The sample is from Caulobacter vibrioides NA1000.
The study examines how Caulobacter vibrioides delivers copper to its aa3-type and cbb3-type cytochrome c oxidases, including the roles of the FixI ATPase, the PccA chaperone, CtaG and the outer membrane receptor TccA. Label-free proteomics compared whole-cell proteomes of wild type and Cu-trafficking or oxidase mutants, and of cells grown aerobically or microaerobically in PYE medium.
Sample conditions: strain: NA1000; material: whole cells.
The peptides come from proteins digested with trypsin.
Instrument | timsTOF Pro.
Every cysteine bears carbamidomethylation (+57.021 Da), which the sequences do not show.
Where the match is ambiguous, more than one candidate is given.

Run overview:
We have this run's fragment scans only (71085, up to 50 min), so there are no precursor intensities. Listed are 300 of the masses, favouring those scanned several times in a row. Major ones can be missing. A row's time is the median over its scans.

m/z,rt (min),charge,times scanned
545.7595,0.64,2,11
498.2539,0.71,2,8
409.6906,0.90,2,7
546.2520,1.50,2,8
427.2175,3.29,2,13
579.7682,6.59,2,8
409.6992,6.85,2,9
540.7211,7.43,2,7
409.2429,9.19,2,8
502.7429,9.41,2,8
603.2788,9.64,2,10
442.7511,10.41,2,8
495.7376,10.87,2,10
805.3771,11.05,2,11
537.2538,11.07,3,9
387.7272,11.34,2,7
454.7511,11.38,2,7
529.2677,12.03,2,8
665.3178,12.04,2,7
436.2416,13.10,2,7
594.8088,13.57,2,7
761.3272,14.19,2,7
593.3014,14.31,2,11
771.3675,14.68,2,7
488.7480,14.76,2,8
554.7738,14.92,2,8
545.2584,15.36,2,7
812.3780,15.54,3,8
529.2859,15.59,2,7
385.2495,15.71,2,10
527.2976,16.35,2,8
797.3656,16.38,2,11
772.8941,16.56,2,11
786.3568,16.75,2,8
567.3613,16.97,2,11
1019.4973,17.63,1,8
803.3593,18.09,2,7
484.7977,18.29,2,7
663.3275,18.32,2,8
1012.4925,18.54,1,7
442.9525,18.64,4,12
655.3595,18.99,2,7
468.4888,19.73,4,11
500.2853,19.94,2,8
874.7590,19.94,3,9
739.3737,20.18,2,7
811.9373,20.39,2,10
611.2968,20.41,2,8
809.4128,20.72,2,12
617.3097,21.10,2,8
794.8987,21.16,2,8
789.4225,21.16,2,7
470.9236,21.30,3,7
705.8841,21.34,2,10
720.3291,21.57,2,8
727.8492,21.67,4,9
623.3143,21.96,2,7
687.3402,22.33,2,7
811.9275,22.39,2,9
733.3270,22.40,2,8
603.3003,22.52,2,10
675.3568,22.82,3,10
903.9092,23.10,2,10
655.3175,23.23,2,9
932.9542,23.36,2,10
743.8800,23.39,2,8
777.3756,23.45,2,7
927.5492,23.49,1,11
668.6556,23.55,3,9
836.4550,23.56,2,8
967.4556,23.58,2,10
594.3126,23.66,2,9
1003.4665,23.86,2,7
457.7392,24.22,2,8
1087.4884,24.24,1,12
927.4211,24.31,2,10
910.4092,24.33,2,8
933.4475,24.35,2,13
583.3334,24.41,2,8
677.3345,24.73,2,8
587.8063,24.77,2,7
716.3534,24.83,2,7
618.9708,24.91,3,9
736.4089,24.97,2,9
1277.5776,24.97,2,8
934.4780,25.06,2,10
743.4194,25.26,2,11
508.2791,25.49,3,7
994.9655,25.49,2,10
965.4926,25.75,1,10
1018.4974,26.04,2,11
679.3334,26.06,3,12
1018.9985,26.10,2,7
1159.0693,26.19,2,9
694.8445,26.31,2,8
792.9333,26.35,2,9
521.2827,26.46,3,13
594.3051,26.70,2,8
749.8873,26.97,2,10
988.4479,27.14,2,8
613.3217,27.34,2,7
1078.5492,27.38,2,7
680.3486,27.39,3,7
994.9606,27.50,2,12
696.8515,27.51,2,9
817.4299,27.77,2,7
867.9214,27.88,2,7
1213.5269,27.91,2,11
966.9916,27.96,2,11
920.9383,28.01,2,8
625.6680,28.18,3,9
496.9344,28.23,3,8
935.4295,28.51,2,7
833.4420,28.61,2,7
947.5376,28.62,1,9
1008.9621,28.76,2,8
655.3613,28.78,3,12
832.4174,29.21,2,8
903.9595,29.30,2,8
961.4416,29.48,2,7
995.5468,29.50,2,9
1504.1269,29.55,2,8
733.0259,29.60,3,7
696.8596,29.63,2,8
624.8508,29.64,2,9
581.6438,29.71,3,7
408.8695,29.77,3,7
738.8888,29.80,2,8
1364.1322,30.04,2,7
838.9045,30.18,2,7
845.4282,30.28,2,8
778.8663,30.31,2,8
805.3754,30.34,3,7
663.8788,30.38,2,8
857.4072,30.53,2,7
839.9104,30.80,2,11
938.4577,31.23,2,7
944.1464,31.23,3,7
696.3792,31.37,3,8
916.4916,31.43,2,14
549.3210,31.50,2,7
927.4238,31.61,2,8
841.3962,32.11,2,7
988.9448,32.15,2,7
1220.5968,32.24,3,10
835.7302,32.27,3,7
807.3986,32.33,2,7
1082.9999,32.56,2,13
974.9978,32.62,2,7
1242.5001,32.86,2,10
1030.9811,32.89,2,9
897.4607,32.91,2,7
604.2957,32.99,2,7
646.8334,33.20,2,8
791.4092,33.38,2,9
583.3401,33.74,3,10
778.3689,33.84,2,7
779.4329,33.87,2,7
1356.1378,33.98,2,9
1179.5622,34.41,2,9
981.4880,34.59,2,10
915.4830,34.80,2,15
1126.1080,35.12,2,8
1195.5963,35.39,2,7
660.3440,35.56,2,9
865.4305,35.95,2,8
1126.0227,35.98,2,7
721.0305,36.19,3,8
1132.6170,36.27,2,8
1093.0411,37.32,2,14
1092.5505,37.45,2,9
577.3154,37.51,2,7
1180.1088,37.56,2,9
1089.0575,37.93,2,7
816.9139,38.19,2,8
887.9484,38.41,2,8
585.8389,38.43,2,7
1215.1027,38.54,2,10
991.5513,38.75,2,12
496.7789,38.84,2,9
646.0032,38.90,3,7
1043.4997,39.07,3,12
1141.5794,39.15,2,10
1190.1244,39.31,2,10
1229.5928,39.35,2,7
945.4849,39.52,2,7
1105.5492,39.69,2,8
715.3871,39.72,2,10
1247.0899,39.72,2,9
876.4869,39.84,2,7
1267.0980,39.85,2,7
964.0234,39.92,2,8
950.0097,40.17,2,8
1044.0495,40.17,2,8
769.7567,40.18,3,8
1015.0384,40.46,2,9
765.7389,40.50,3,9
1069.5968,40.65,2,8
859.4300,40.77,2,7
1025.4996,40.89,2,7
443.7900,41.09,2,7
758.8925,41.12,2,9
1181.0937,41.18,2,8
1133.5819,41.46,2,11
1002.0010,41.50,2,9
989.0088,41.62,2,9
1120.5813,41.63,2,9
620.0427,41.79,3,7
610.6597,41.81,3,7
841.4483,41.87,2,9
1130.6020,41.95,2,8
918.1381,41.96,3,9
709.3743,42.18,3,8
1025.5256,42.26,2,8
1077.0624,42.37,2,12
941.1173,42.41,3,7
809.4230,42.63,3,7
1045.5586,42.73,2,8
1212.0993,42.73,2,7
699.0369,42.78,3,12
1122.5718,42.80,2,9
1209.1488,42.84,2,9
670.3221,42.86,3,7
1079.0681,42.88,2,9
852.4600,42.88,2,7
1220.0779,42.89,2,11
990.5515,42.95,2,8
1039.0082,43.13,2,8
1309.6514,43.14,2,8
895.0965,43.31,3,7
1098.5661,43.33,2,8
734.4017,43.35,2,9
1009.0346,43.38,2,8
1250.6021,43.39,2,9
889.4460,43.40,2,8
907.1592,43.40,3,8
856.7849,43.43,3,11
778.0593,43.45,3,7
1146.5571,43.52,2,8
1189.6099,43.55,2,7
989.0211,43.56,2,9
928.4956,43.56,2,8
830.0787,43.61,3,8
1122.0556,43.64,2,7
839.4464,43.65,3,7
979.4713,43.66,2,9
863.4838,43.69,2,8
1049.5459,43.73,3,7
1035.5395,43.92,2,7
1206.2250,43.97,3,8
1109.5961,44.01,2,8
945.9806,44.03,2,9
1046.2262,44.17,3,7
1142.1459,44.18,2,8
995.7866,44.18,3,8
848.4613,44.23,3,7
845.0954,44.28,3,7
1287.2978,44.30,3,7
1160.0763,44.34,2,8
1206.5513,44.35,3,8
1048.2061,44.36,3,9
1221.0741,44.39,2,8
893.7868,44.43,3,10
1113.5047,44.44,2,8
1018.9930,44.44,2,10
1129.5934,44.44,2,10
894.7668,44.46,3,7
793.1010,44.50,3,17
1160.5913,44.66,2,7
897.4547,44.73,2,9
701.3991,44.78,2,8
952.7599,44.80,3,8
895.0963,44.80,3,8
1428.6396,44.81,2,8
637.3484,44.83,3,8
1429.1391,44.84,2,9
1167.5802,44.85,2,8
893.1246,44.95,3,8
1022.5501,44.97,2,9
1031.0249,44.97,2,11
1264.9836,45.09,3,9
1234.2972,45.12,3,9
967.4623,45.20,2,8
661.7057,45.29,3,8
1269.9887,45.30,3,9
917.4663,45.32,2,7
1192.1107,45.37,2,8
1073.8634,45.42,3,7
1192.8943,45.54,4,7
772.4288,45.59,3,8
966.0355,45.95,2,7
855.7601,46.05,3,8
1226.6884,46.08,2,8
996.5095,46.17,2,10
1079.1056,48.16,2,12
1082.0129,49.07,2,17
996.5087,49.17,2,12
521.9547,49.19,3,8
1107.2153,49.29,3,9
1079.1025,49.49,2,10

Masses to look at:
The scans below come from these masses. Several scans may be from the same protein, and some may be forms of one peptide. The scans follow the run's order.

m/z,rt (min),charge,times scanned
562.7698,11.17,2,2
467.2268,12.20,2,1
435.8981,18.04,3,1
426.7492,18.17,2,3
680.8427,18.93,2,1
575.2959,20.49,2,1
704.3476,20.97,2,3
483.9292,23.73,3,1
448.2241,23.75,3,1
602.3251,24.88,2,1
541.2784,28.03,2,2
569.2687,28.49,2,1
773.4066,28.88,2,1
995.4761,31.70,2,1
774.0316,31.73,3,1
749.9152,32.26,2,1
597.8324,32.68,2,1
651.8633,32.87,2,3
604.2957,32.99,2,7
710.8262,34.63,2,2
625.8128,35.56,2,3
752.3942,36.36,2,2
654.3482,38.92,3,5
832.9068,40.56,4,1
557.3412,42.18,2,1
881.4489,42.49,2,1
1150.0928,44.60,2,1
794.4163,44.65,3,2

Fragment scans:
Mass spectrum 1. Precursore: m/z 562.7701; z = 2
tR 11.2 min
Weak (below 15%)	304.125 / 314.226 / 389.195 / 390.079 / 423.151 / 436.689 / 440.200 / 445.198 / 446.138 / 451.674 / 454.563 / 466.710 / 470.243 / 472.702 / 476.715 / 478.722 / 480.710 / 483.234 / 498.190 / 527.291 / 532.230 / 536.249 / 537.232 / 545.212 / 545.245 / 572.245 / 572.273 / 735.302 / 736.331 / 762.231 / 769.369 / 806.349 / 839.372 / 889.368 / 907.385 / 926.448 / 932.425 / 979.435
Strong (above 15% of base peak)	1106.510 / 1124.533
Proposed peptides:
* QRGDDYATAK	90%
Interpreted peaks:
* 445.198 = b8-H2O++
* 480.710 = b9-H2O++
* 572.245 = b5
* 735.302 = b6
* 806.349 = b7
* 889.368 = b8-H2O
* 907.385 = b8
* 979.435 = y9-NH3
* 1124.533 = precursor

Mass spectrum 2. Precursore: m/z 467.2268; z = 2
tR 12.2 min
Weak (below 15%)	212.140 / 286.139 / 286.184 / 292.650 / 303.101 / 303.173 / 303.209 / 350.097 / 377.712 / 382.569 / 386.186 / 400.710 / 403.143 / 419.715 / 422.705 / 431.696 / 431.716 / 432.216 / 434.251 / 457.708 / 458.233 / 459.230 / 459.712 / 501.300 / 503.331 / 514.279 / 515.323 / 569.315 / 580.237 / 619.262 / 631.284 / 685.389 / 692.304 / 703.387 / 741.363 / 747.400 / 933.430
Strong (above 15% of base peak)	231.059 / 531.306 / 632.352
Proposed peptides:
* DDATPMKR	99%
Interpreted peaks:
* 231.059 = b2
* 286.184 = y2-NH3
* 303.209 = y2
* 400.710 = y7-H2O++
* 403.143 = b4
* 434.251 = y3
* 514.279 = y4-NH3
* 531.306 = y4
* 632.352 = y5
* 703.387 = y6

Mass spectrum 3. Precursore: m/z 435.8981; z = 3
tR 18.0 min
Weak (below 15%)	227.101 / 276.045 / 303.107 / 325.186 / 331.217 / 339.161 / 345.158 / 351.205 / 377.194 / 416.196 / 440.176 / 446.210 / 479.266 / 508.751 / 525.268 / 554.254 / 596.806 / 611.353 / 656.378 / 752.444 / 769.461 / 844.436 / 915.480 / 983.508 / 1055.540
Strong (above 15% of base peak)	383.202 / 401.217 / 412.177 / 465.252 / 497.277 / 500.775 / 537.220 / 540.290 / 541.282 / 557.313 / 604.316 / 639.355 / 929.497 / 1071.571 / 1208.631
Proposed peptides:
* PHAACLVPERR	99%
Interpreted peaks:
* 227.101 = int(PE)
* 331.217 = y2
* 345.158 = int(ACL)
* 377.194 = b4
* 383.202 = int(PER)
* 416.196 = int(AACL)
* 465.252 = y7++
* 500.775 = y8++
* 537.220 = b5
* 540.290 = y4-NH3
* 557.313 = y4
* 639.355 = y5-NH3
* 656.378 = y5
* 752.444 = y6-NH3
* 769.461 = y6
* 929.497 = y7
* 983.508 = y8-NH3
* 1071.571 = y9
* 1208.631 = y10

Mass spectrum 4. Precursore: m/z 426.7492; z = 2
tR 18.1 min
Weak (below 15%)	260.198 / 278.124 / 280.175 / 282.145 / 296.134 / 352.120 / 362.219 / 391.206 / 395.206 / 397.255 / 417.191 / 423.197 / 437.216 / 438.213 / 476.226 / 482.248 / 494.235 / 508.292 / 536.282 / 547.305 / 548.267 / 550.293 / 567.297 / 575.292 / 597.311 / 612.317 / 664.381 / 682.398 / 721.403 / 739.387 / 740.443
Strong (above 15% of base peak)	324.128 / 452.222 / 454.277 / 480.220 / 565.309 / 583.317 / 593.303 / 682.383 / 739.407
Proposed peptides:
* LGVEGHIK	99%
Interpreted peaks:
* 260.198 = y2
* 324.128 = int(EGH)
* 397.255 = y3
* 423.197 = int(VEGH)
* 437.216 = int(EGHI)
* 454.277 = y4
* 565.309 = y5-H2O
* 575.292 = b6-H2O
* 583.317 = y5
* 593.303 = b6
* 664.381 = y6-H2O
* 682.383 = y6
* 721.403 = y7-H2O
* 739.407 = y7

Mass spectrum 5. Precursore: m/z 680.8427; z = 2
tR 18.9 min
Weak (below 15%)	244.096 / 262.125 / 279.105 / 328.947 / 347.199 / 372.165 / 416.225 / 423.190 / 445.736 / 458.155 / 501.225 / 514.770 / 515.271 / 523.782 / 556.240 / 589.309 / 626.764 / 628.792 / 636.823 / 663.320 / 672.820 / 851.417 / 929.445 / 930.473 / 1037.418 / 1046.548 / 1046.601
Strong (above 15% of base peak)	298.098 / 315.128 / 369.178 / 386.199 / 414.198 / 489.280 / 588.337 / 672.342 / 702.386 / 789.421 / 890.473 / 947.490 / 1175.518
Proposed peptides:
* ANEVGTSNVAATAR	99%
Interpreted peaks:
* 298.098 = b3-NH3
* 315.128 = b3
* 347.199 = y3
* 414.198 = b4
* 445.736 = y9++
* 489.280 = y5
* 514.770 = y11-H2O++
* 515.271 = y11-NH3++
* 523.782 = y11++
* 588.337 = y6
* 636.823 = y13-NH3++
* 672.342 = precursor-NH3++
* 702.386 = y7
* 789.421 = y8
* 890.473 = y9
* 930.473 = y10-NH3
* 947.490 = y10
* 1046.548 = y11

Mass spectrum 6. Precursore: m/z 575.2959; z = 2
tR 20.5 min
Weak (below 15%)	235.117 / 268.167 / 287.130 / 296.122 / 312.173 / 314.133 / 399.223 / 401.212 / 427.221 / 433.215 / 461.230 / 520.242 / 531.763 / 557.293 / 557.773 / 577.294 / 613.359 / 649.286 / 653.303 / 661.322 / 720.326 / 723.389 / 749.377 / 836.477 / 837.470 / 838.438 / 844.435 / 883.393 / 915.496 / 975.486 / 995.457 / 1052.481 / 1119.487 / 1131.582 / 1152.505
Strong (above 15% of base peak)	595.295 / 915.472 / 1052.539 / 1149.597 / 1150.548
Relative to scan 3, this peptide measures about 156.10 Da lighter. Moved by the same mass: scan 3's y4 to 401.212 (y3 here), y6 to 613.359 (y5 here), y9 to 915.472 (y8 here), y10 to 1052.539 (y9 here).
Proposed peptides:
* PHAACLVPER	99%
Interpreted peaks:
* 235.117 = b2
* 287.130 = y2-NH3
* 401.212 = y3
* 613.359 = y5
* 749.377 = b7
* 844.435 = y7
* 915.472 = y8
* 975.486 = b9
* 1052.539 = y9

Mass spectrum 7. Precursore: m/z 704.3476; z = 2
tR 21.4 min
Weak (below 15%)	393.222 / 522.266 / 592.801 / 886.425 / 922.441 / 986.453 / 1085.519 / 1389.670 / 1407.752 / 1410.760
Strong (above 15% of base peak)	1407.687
Proposed peptides:
* AITAEERDEAFR	90%
Interpreted peaks:
* 393.222 = y3
* 522.266 = y4
* 886.425 = b8
* 922.441 = y7
* 1407.687 = precursor

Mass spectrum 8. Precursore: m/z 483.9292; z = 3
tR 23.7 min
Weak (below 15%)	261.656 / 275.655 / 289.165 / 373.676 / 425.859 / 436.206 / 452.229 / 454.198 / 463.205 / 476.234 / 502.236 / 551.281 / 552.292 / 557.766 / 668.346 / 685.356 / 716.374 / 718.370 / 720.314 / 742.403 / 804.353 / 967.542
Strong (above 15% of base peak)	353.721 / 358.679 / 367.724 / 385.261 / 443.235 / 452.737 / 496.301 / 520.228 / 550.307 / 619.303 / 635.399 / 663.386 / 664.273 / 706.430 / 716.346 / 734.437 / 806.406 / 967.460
Proposed peptides:
* PQRPALAPVGCAGR	90%
Interpreted peaks:
* 275.655 = b5++
* 358.679 = y7++
* 367.724 = b7++
* 463.205 = y4
* 520.228 = y5
* 550.307 = b5
* 619.303 = y6
* 635.399 = a6
* 663.386 = b6
* 668.346 = y13-NH3++
* 706.430 = a7
* 716.346 = y7
* 734.437 = b7

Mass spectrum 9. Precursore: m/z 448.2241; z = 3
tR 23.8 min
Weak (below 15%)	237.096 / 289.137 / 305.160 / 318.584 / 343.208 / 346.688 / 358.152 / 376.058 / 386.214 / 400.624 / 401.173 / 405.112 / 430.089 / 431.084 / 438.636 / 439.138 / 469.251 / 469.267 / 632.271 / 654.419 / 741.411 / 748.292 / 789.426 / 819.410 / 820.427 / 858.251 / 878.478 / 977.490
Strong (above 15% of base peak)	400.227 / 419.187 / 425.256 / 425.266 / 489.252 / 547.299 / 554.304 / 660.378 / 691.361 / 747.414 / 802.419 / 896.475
Proposed peptides:
* FAFSAQHEHIR	99%
Interpreted peaks:
* 425.266 = y3
* 489.252 = y8++
* 554.304 = y4
* 691.361 = y5
* 819.410 = y6
* 977.490 = y8

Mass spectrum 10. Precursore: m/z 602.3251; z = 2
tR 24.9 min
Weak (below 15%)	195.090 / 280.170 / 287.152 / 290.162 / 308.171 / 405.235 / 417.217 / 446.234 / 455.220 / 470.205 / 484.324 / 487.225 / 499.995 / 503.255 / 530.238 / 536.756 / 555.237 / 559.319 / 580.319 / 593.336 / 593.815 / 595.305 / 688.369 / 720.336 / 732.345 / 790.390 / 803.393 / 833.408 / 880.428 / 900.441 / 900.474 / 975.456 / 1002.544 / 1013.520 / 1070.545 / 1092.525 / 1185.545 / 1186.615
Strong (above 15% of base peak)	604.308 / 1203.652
Proposed peptides:
* FRTGEELPVR	90%
Interpreted peaks:
* 287.152 = b2-NH3
* 417.217 = b7++
* 484.324 = y4
* 593.815 = precursor-NH3++
* 720.336 = b6
* 833.408 = b7
* 900.474 = y8
* 1203.652 = precursor

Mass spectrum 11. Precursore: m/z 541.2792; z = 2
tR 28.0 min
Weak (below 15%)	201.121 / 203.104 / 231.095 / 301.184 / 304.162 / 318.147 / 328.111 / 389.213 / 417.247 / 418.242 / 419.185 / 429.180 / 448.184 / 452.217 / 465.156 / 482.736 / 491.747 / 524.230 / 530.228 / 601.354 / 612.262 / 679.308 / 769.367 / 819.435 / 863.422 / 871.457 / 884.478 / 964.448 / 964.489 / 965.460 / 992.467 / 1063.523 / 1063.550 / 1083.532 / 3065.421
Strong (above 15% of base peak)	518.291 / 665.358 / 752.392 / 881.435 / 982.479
Proposed peptides:
* VTESFTIER	99%
Interpreted peaks:
* 201.121 = b2
* 203.104 = int(TE-CO)
* 231.095 = int(TE)
* 304.162 = y2
* 417.247 = y3
* 482.736 = y8-H2O++
* 491.747 = y8++
* 518.291 = y4
* 665.358 = y5
* 752.392 = y6
* 863.422 = y7-H2O
* 881.435 = y7
* 964.489 = y8-H2O
* 965.460 = y8-NH3
* 982.479 = y8

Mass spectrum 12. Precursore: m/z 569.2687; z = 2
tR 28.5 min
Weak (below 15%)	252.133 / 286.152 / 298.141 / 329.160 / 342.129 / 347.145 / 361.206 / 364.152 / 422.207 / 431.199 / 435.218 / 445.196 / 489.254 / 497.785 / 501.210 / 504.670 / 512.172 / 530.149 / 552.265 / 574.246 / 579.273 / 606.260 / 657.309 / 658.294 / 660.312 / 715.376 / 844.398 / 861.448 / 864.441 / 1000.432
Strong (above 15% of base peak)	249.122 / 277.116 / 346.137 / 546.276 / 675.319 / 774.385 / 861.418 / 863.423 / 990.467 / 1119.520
Proposed peptides:
* FESVEGGAWR	99%
Interpreted peaks:
* 249.122 = a2
* 277.116 = b2
* 329.160 = y6-H2O++
* 346.137 = b3-H2O
* 364.152 = b3
* 422.207 = y8-H2O++
* 489.254 = y4
* 546.276 = y5
* 574.246 = b5-H2O
* 657.309 = y6-H2O
* 658.294 = y6-NH3
* 675.319 = y6
* 774.385 = y7
* 844.398 = y8-NH3
* 861.418 = y8
* 990.467 = y9

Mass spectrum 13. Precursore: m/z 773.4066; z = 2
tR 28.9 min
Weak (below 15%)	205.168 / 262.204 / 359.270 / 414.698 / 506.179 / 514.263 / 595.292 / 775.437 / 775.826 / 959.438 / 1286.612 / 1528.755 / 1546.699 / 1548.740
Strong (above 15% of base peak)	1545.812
Proposed peptides:
* REEVTTEGGLDVIK	90%
Interpreted peaks:
* 359.270 = y3
* 414.698 = b7-NH3++
* 514.263 = b4
* 959.438 = b9
* 1286.612 = b12
* 1545.812 = precursor

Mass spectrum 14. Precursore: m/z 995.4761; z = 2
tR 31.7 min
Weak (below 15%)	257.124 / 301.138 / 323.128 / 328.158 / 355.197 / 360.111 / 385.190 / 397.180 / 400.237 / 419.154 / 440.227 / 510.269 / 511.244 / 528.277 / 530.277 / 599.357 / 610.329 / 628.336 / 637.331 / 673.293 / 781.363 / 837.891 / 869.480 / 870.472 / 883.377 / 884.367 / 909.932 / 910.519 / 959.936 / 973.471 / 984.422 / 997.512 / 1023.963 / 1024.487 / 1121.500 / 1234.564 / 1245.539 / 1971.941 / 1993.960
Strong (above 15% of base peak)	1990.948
Proposed peptides:
* TAGAQVVELHTGAYCDAAR	90%
Interpreted peaks:
* 510.269 = b6-H2O
* 511.244 = b6-NH3
* 528.277 = b6
* 610.329 = b7-NH3
* 673.293 = y12-H2O++
* 781.363 = y14++
* 869.480 = b9
* 883.377 = y8
* 984.422 = y9
* 1121.500 = y10
* 1234.564 = y11

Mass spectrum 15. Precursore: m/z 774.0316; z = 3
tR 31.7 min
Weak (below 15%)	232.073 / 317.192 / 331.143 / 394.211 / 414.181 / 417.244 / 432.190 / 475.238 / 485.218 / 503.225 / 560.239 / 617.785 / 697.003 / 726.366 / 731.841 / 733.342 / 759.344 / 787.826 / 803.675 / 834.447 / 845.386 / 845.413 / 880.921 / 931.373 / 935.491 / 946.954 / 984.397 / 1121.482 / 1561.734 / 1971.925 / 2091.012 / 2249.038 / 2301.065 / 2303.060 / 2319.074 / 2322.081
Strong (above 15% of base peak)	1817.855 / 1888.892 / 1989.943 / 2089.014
Proposed peptides:
* ACVTAGAQVVELHTGAYCDAAR	99%
Interpreted peaks:
* 232.073 = b2
* 317.192 = y3
* 331.143 = b3
* 414.181 = b4-H2O
* 432.190 = b4
* 485.218 = b5-H2O
* 503.225 = b5
* 560.239 = b6
* 617.785 = y11++
* 697.003 = y20+++
* 731.841 = y13++
* 759.344 = b8
* 845.413 = y15++
* 880.921 = y16++
* 1121.482 = y10
* 1561.734 = y14
* 1817.855 = y17
* 1888.892 = b18
* 1971.925 = y19-H2O
* 1989.943 = y19
* 2089.014 = y20
* 2249.038 = y21

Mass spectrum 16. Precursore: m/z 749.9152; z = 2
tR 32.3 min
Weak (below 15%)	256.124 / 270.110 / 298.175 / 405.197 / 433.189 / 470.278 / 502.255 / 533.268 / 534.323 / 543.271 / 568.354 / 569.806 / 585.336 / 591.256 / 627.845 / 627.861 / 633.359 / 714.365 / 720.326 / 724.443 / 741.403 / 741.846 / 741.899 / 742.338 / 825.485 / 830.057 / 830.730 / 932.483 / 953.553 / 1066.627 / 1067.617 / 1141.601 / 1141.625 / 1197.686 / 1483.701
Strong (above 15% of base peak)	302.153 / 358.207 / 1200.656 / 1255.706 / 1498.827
Proposed peptides:
* MIGMIQTRPLPGGK	99%
Interpreted peaks:
* 302.153 = b3
* 358.207 = y4
* 405.197 = a4
* 433.189 = b4
* 568.354 = y6
* 627.845 = y12++
* 724.443 = y7
* 741.403 = precursor-NH3++
* 741.899 = precursor-NH3++ M+1
* 825.485 = y8
* 953.553 = y9
* 1066.627 = y10
* 1141.625 = b10
* 1197.686 = y11

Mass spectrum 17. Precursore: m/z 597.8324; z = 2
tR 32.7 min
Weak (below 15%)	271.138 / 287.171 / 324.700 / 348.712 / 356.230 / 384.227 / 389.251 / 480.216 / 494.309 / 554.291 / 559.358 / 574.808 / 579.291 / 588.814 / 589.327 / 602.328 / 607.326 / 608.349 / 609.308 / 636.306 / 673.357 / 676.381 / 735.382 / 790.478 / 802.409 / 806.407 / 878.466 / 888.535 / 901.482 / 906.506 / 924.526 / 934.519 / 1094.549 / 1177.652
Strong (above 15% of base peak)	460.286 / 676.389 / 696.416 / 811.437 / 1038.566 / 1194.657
Proposed peptides:
* GVNIDHVATIR	99%
Interpreted peaks:
* 271.138 = b3
* 348.712 = y6++
* 356.230 = a4
* 384.227 = b4
* 389.251 = y3
* 460.286 = y4
* 559.358 = y5
* 589.327 = precursor-NH3++
* 636.306 = b6
* 696.416 = y6
* 735.382 = b7
* 806.407 = b8
* 811.437 = y7
* 906.506 = y8-H2O
* 924.526 = y8
* 1038.566 = y9
* 1194.657 = precursor

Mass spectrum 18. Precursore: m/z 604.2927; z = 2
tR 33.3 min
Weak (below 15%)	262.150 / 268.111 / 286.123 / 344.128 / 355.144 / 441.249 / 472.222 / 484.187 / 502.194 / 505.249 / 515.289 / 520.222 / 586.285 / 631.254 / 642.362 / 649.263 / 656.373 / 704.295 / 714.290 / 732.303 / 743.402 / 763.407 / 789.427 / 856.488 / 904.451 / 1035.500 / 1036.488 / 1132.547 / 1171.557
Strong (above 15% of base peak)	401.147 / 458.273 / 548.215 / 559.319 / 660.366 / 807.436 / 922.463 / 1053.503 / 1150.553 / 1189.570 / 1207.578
Proposed peptides:
* GPMDFTTPVSR	99%
Interpreted peaks:
* 262.150 = y2
* 268.111 = b3-H2O
* 286.123 = b3
* 344.128 = int(PMD)
* 401.147 = b4
* 441.249 = y4-NH3
* 458.273 = y4
* 520.222 = a5
* 548.215 = b5
* 559.319 = y5
* 631.254 = b6-H2O
* 642.362 = y6-H2O
* 649.263 = b6
* 660.366 = y6
* 732.303 = b7-H2O
* 789.427 = y7-H2O
* 807.436 = y7
* 904.451 = y8-H2O
* 922.463 = y8
* 1035.500 = y9-H2O
* 1053.503 = y9
* 1132.547 = y10-H2O
* 1150.553 = y10
* 1207.578 = precursor

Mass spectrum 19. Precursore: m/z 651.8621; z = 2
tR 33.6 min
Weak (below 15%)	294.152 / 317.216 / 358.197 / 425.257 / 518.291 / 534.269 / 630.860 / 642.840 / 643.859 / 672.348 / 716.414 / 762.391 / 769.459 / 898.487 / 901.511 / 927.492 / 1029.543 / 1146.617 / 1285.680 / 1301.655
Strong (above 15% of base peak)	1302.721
Proposed peptides:
* RATIVLDEMVR	90%
Interpreted peaks:
* 425.257 = b4-NH3
* 534.269 = y4
* 762.391 = y6
* 769.459 = b7
* 898.487 = b8
* 1029.543 = b9
* 1146.617 = y10
* 1302.721 = precursor

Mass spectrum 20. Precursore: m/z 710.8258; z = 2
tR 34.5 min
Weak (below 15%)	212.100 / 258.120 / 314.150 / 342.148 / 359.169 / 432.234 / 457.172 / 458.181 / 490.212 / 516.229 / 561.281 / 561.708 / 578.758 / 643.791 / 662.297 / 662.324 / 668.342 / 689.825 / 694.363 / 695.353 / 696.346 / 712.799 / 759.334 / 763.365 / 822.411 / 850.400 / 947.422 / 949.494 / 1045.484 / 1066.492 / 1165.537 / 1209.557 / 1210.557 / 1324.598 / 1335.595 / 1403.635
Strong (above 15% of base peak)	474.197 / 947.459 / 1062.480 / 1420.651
Proposed peptides: unknown

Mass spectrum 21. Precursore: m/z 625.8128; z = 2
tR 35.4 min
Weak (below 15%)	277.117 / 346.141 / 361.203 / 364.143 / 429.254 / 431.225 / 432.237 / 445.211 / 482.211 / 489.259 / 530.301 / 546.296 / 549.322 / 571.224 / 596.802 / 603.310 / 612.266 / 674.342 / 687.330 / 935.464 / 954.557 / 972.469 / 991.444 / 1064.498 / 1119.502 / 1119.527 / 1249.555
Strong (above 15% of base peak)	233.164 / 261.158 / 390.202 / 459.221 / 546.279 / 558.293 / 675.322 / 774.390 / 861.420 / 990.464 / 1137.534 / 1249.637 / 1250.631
Relative to scan 12, this peptide measures about 113.09 Da heavier. The peaks in common include that scan's y4, y5, y6, y7, y8 and y9. Moved by the same mass: that scan's b2 to 390.202 (b3 here).
Proposed peptides:
* LFESVEGGAWR	99%
Interpreted peaks:
* 233.164 = a2
* 261.158 = b2
* 277.117 = int(FE)
* 361.203 = y2
* 390.202 = b3
* 432.237 = y3
* 459.221 = b4-H2O
* 489.259 = y4
* 546.279 = y5
* 558.293 = b5-H2O
* 675.322 = y6
* 687.330 = b6-H2O
* 774.390 = y7
* 861.420 = y8
* 990.464 = y9
* 1119.527 = y10-H2O
* 1137.534 = y10

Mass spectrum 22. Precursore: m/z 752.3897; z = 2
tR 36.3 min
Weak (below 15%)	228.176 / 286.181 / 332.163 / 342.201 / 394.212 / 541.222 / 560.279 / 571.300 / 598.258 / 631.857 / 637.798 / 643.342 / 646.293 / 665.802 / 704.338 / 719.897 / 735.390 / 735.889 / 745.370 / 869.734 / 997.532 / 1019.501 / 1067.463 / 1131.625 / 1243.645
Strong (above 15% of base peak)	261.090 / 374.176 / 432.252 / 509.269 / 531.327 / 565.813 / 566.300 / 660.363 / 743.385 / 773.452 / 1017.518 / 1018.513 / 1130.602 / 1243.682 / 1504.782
Proposed peptides:
* MEIIDELEVEKR	99%
Interpreted peaks:
* 261.090 = b2
* 342.201 = int(IID)
* 374.176 = b3
* 432.252 = y3
* 509.269 = y8++
* 531.327 = y4
* 565.813 = y9++
* 643.342 = y5-NH3
* 660.363 = y5
* 743.385 = precursor-H2O++
* 773.452 = y6
* 1017.518 = y8
* 1018.513 = y8 M+1
* 1130.602 = y9
* 1243.682 = y10

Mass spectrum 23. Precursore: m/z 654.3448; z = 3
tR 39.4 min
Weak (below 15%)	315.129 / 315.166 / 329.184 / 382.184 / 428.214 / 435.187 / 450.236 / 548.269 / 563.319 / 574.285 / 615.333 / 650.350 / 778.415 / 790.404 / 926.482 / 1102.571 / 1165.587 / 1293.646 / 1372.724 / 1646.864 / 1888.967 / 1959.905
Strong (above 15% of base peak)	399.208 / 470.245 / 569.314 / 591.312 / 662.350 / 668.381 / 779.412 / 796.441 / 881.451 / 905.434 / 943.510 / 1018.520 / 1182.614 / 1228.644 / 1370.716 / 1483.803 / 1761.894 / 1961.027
Proposed peptides:
* AKDYIAAGDIFQVVASHR	99%
Interpreted peaks:
* 315.129 = int(AAGD)
* 315.166 = b3
* 382.184 = y3-NH3
* 399.208 = y3
* 470.245 = y4
* 563.319 = a5
* 569.314 = y5
* 574.285 = b5-NH3
* 591.312 = b5
* 662.350 = b6
* 668.381 = y6
* 779.412 = y7-NH3
* 790.404 = b8
* 796.441 = y7
* 881.451 = y16++
* 905.434 = b9
* 926.482 = y8-NH3
* 943.510 = y8
* 1018.520 = b10
* 1165.587 = b11
* 1228.644 = y11
* 1293.646 = b12
* 1370.716 = y13
* 1483.803 = y14
* 1646.864 = y15
* 1761.894 = y16
* 1961.027 = precursor

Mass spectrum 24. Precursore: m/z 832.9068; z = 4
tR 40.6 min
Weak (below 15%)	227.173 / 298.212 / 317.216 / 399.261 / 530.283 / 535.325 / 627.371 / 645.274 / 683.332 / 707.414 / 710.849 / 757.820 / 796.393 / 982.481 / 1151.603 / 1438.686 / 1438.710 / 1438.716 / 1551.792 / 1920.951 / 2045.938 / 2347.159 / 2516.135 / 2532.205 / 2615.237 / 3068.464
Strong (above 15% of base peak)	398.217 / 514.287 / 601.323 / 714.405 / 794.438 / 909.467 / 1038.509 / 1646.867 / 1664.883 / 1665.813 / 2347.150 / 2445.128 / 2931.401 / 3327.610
Proposed peptides:
* FIHPEATWPDTLEADHANVGQDAVIAHFAR	90%
Interpreted peaks:
* 398.217 = b3
* 530.283 = y4
* 601.323 = y5
* 714.405 = y6
* 796.393 = b7
* 982.481 = b8
* 1920.951 = y18
* 2045.938 = b18
* 2347.150 = y22
* 2445.128 = b22
* 2516.135 = b23
* 2615.237 = b24
* 2931.401 = y27
* 3068.464 = y28

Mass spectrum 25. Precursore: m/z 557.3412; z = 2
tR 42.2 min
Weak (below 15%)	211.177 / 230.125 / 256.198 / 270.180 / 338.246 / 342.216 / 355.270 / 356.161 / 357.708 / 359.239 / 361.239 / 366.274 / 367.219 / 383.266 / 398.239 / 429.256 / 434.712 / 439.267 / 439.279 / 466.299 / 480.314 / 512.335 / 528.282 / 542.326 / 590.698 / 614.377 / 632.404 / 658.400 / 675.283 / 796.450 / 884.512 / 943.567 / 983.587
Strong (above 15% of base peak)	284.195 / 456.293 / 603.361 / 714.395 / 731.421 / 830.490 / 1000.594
Proposed peptides:
* LGLVQFPALR	99%
Interpreted peaks:
* 256.198 = a3
* 270.180 = int(GLV)
* 284.195 = b3
* 342.216 = y3-NH3
* 355.270 = a4
* 359.239 = y3
* 383.266 = b4
* 398.239 = int(GLVQ)
* 439.267 = y4-NH3
* 456.293 = y4
* 603.361 = y5
* 658.400 = b6
* 714.395 = y6-NH3
* 731.421 = y6
* 830.490 = y7
* 943.567 = y8
* 1000.594 = y9

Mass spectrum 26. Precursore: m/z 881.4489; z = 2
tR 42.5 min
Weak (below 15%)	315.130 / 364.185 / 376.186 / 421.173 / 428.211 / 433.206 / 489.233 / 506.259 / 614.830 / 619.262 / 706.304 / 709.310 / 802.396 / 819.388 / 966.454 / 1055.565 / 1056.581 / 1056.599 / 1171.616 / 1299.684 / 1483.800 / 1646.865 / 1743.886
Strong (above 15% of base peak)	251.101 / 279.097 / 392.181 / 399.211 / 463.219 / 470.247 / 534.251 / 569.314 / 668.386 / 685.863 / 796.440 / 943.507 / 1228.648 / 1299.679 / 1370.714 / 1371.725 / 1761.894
Against scan 23, the neutral mass is about 199.13 Da lighter. Shared peaks include scan 23's y5, y6, y7, y8, y11, y13, y14 and y15. Moved by the same mass: scan 23's b5 to 392.181 (b3 here), b6 to 463.219 (b4 here), b9 to 706.304 (b7 here), b10 to 819.388 (b8 here), b11 to 966.454 (b9 here).
Proposed peptides:
* DYIAAGDIFQVVASHR	99%
Interpreted peaks:
* 251.101 = a2
* 279.097 = b2
* 315.130 = int(AAGD)
* 364.185 = a3
* 376.186 = int(DIF)
* 392.181 = b3
* 399.211 = y3
* 433.206 = int(GDIF)
* 463.219 = b4
* 470.247 = y4
* 506.259 = a5
* 534.251 = b5
* 569.314 = y5
* 614.830 = y11++
* 668.386 = y6
* 685.863 = y13++
* 706.304 = b7
* 796.440 = y7
* 819.388 = b8
* 943.507 = y8
* 966.454 = b9
* 1056.599 = y9
* 1171.616 = y10
* 1228.648 = y11
* 1299.679 = y12
* 1370.714 = y13
* 1371.725 = y13 M+1
* 1483.800 = y14
* 1646.865 = y15
* 1761.894 = precursor

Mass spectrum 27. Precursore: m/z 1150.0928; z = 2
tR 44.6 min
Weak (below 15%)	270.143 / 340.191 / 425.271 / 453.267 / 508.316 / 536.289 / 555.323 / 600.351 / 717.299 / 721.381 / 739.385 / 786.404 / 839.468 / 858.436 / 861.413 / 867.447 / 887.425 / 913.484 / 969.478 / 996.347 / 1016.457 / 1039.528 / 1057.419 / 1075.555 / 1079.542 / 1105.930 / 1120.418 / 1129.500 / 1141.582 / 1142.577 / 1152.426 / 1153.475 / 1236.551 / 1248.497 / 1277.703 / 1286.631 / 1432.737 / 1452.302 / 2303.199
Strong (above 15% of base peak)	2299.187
Proposed peptides:
* LPELTNAQPSLLSLGDTEWSK	90%
Interpreted peaks:
* 340.191 = b3
* 425.271 = a4
* 453.267 = b4
* 721.381 = b7-H2O
* 739.385 = b7
* 867.447 = b8
* 1141.582 = precursor-NH3++
* 1277.703 = b12
* 1432.737 = y13

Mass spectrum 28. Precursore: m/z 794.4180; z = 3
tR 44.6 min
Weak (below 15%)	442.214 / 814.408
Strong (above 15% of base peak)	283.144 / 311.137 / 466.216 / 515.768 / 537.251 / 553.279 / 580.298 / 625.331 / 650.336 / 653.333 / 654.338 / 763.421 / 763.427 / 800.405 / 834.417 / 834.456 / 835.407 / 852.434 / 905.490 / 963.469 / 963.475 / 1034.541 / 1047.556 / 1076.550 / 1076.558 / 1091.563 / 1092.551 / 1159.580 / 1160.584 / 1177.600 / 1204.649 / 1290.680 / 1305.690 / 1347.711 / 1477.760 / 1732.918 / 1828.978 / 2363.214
Proposed peptides:
* YFNKPANQLTIGEAALLAGMMK	99%
Interpreted peaks:
* 283.144 = a2
* 311.137 = b2
* 466.216 = y4
* 537.251 = y5
* 553.279 = b4
* 580.298 = b10-H2O++
* 625.331 = int(PANQLT)
* 650.336 = b5
* 763.421 = y7
* 834.456 = y8
* 835.407 = b7
* 905.490 = y9
* 963.469 = b8
* 1034.541 = y10
* 1076.550 = b9
* 1091.563 = y11
* 1159.580 = b10-H2O
* 1160.584 = b10-NH3
* 1177.600 = b10
* 1204.649 = y12
* 1290.680 = b11
* 1305.690 = y13
* 1347.711 = b12
* 1828.978 = y18

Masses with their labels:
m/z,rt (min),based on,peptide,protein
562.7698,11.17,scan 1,QRGDDYATAK,socB
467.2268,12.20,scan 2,DDATPMKR,pbpX
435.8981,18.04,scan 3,PHAACLVPERR,pdxJ
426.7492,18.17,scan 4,LGVEGHIK,pbpX
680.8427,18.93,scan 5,ANEVGTSNVAATAR,pbpX
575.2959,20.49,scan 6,PHAACLVPER,pdxJ
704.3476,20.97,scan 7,AITAEERDEAFR,pbpX
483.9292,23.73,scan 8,PQRPALAPVGCAGR,Lon endopeptidase-related protein (A0A0H3C586)
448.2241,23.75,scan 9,FAFSAQHEHIR,socB
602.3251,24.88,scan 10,FRTGEELPVR,Lon endopeptidase-related protein (A0A0H3C586)
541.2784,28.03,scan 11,VTESFTIER,trpE
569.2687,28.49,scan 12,FESVEGGAWR,trpE
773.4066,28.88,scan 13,REEVTTEGGLDVIK,pdxJ
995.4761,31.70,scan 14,TAGAQVVELHTGAYCDAAR,pdxJ
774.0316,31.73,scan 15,ACVTAGAQVVELHTGAYCDAAR,pdxJ
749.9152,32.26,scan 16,MIGMIQTRPLPGGK,Lon endopeptidase-related protein (A0A0H3C586)
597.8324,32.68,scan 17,GVNIDHVATIR,pdxJ
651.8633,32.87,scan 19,RATIVLDEMVR,pbpX
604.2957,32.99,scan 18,GPMDFTTPVSR,trpE
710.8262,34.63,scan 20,not assigned,-
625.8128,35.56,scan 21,LFESVEGGAWR,trpE
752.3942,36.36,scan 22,MEIIDELEVEKR,trpE
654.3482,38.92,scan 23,AKDYIAAGDIFQVVASHR,trpE
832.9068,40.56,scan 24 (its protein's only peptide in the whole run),FIHPEATWPDTLEADHANVGQDAVIAHFAR,NTF2 superfamily protein (A0A0H3C6X8) (rests on one peptide)
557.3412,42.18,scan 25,LGLVQFPALR,socB
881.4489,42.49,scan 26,DYIAAGDIFQVVASHR,trpE
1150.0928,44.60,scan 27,LPELTNAQPSLLSLGDTEWSK,socB
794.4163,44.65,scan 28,YFNKPANQLTIGEAALLAGMMK,pbpX

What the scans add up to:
- Scans 1, 9, 25 and 27: 4 peptides of DNA replication inhibitor toxin SocB (socB, A0A0H3CC30). These scans cover residues 45-65 and 150-180 of its 237 residues.
- Scans 2, 4, 5, 7, 19 and 28: 6 peptides of Multimodular transpeptidase-transglycosylase PbpX (pbpX, A0A0H3C6C5). These scans cover residues 198-219, 236-246, 249-260, 316-323, 428-441 and 573-580 of its 653 residues.
- Scans 3, 6, 13, 14, 15 and 17: 6 peptides of Pyridoxine 5'-phosphate synthase (pdxJ, B8H623). These scans cover residues 6-16, 90-113 and 145-166 of its 254 residues.
- Scans 8, 10 and 16: 3 peptides of Lon endopeptidase-related protein (CCNA_00108, A0A0H3C586). These scans cover residues 53-66, 69-82 and 104-113 of its 225 residues.
- Scans 11, 12, 18, 21, 22, 23 and 26: 7 peptides of Anthranilate synthase component 1 (trpE, A0A0H3C9J6). These scans cover residues 49-59, 218-228, 238-255, 379-387 and 430-441 of its 513 residues.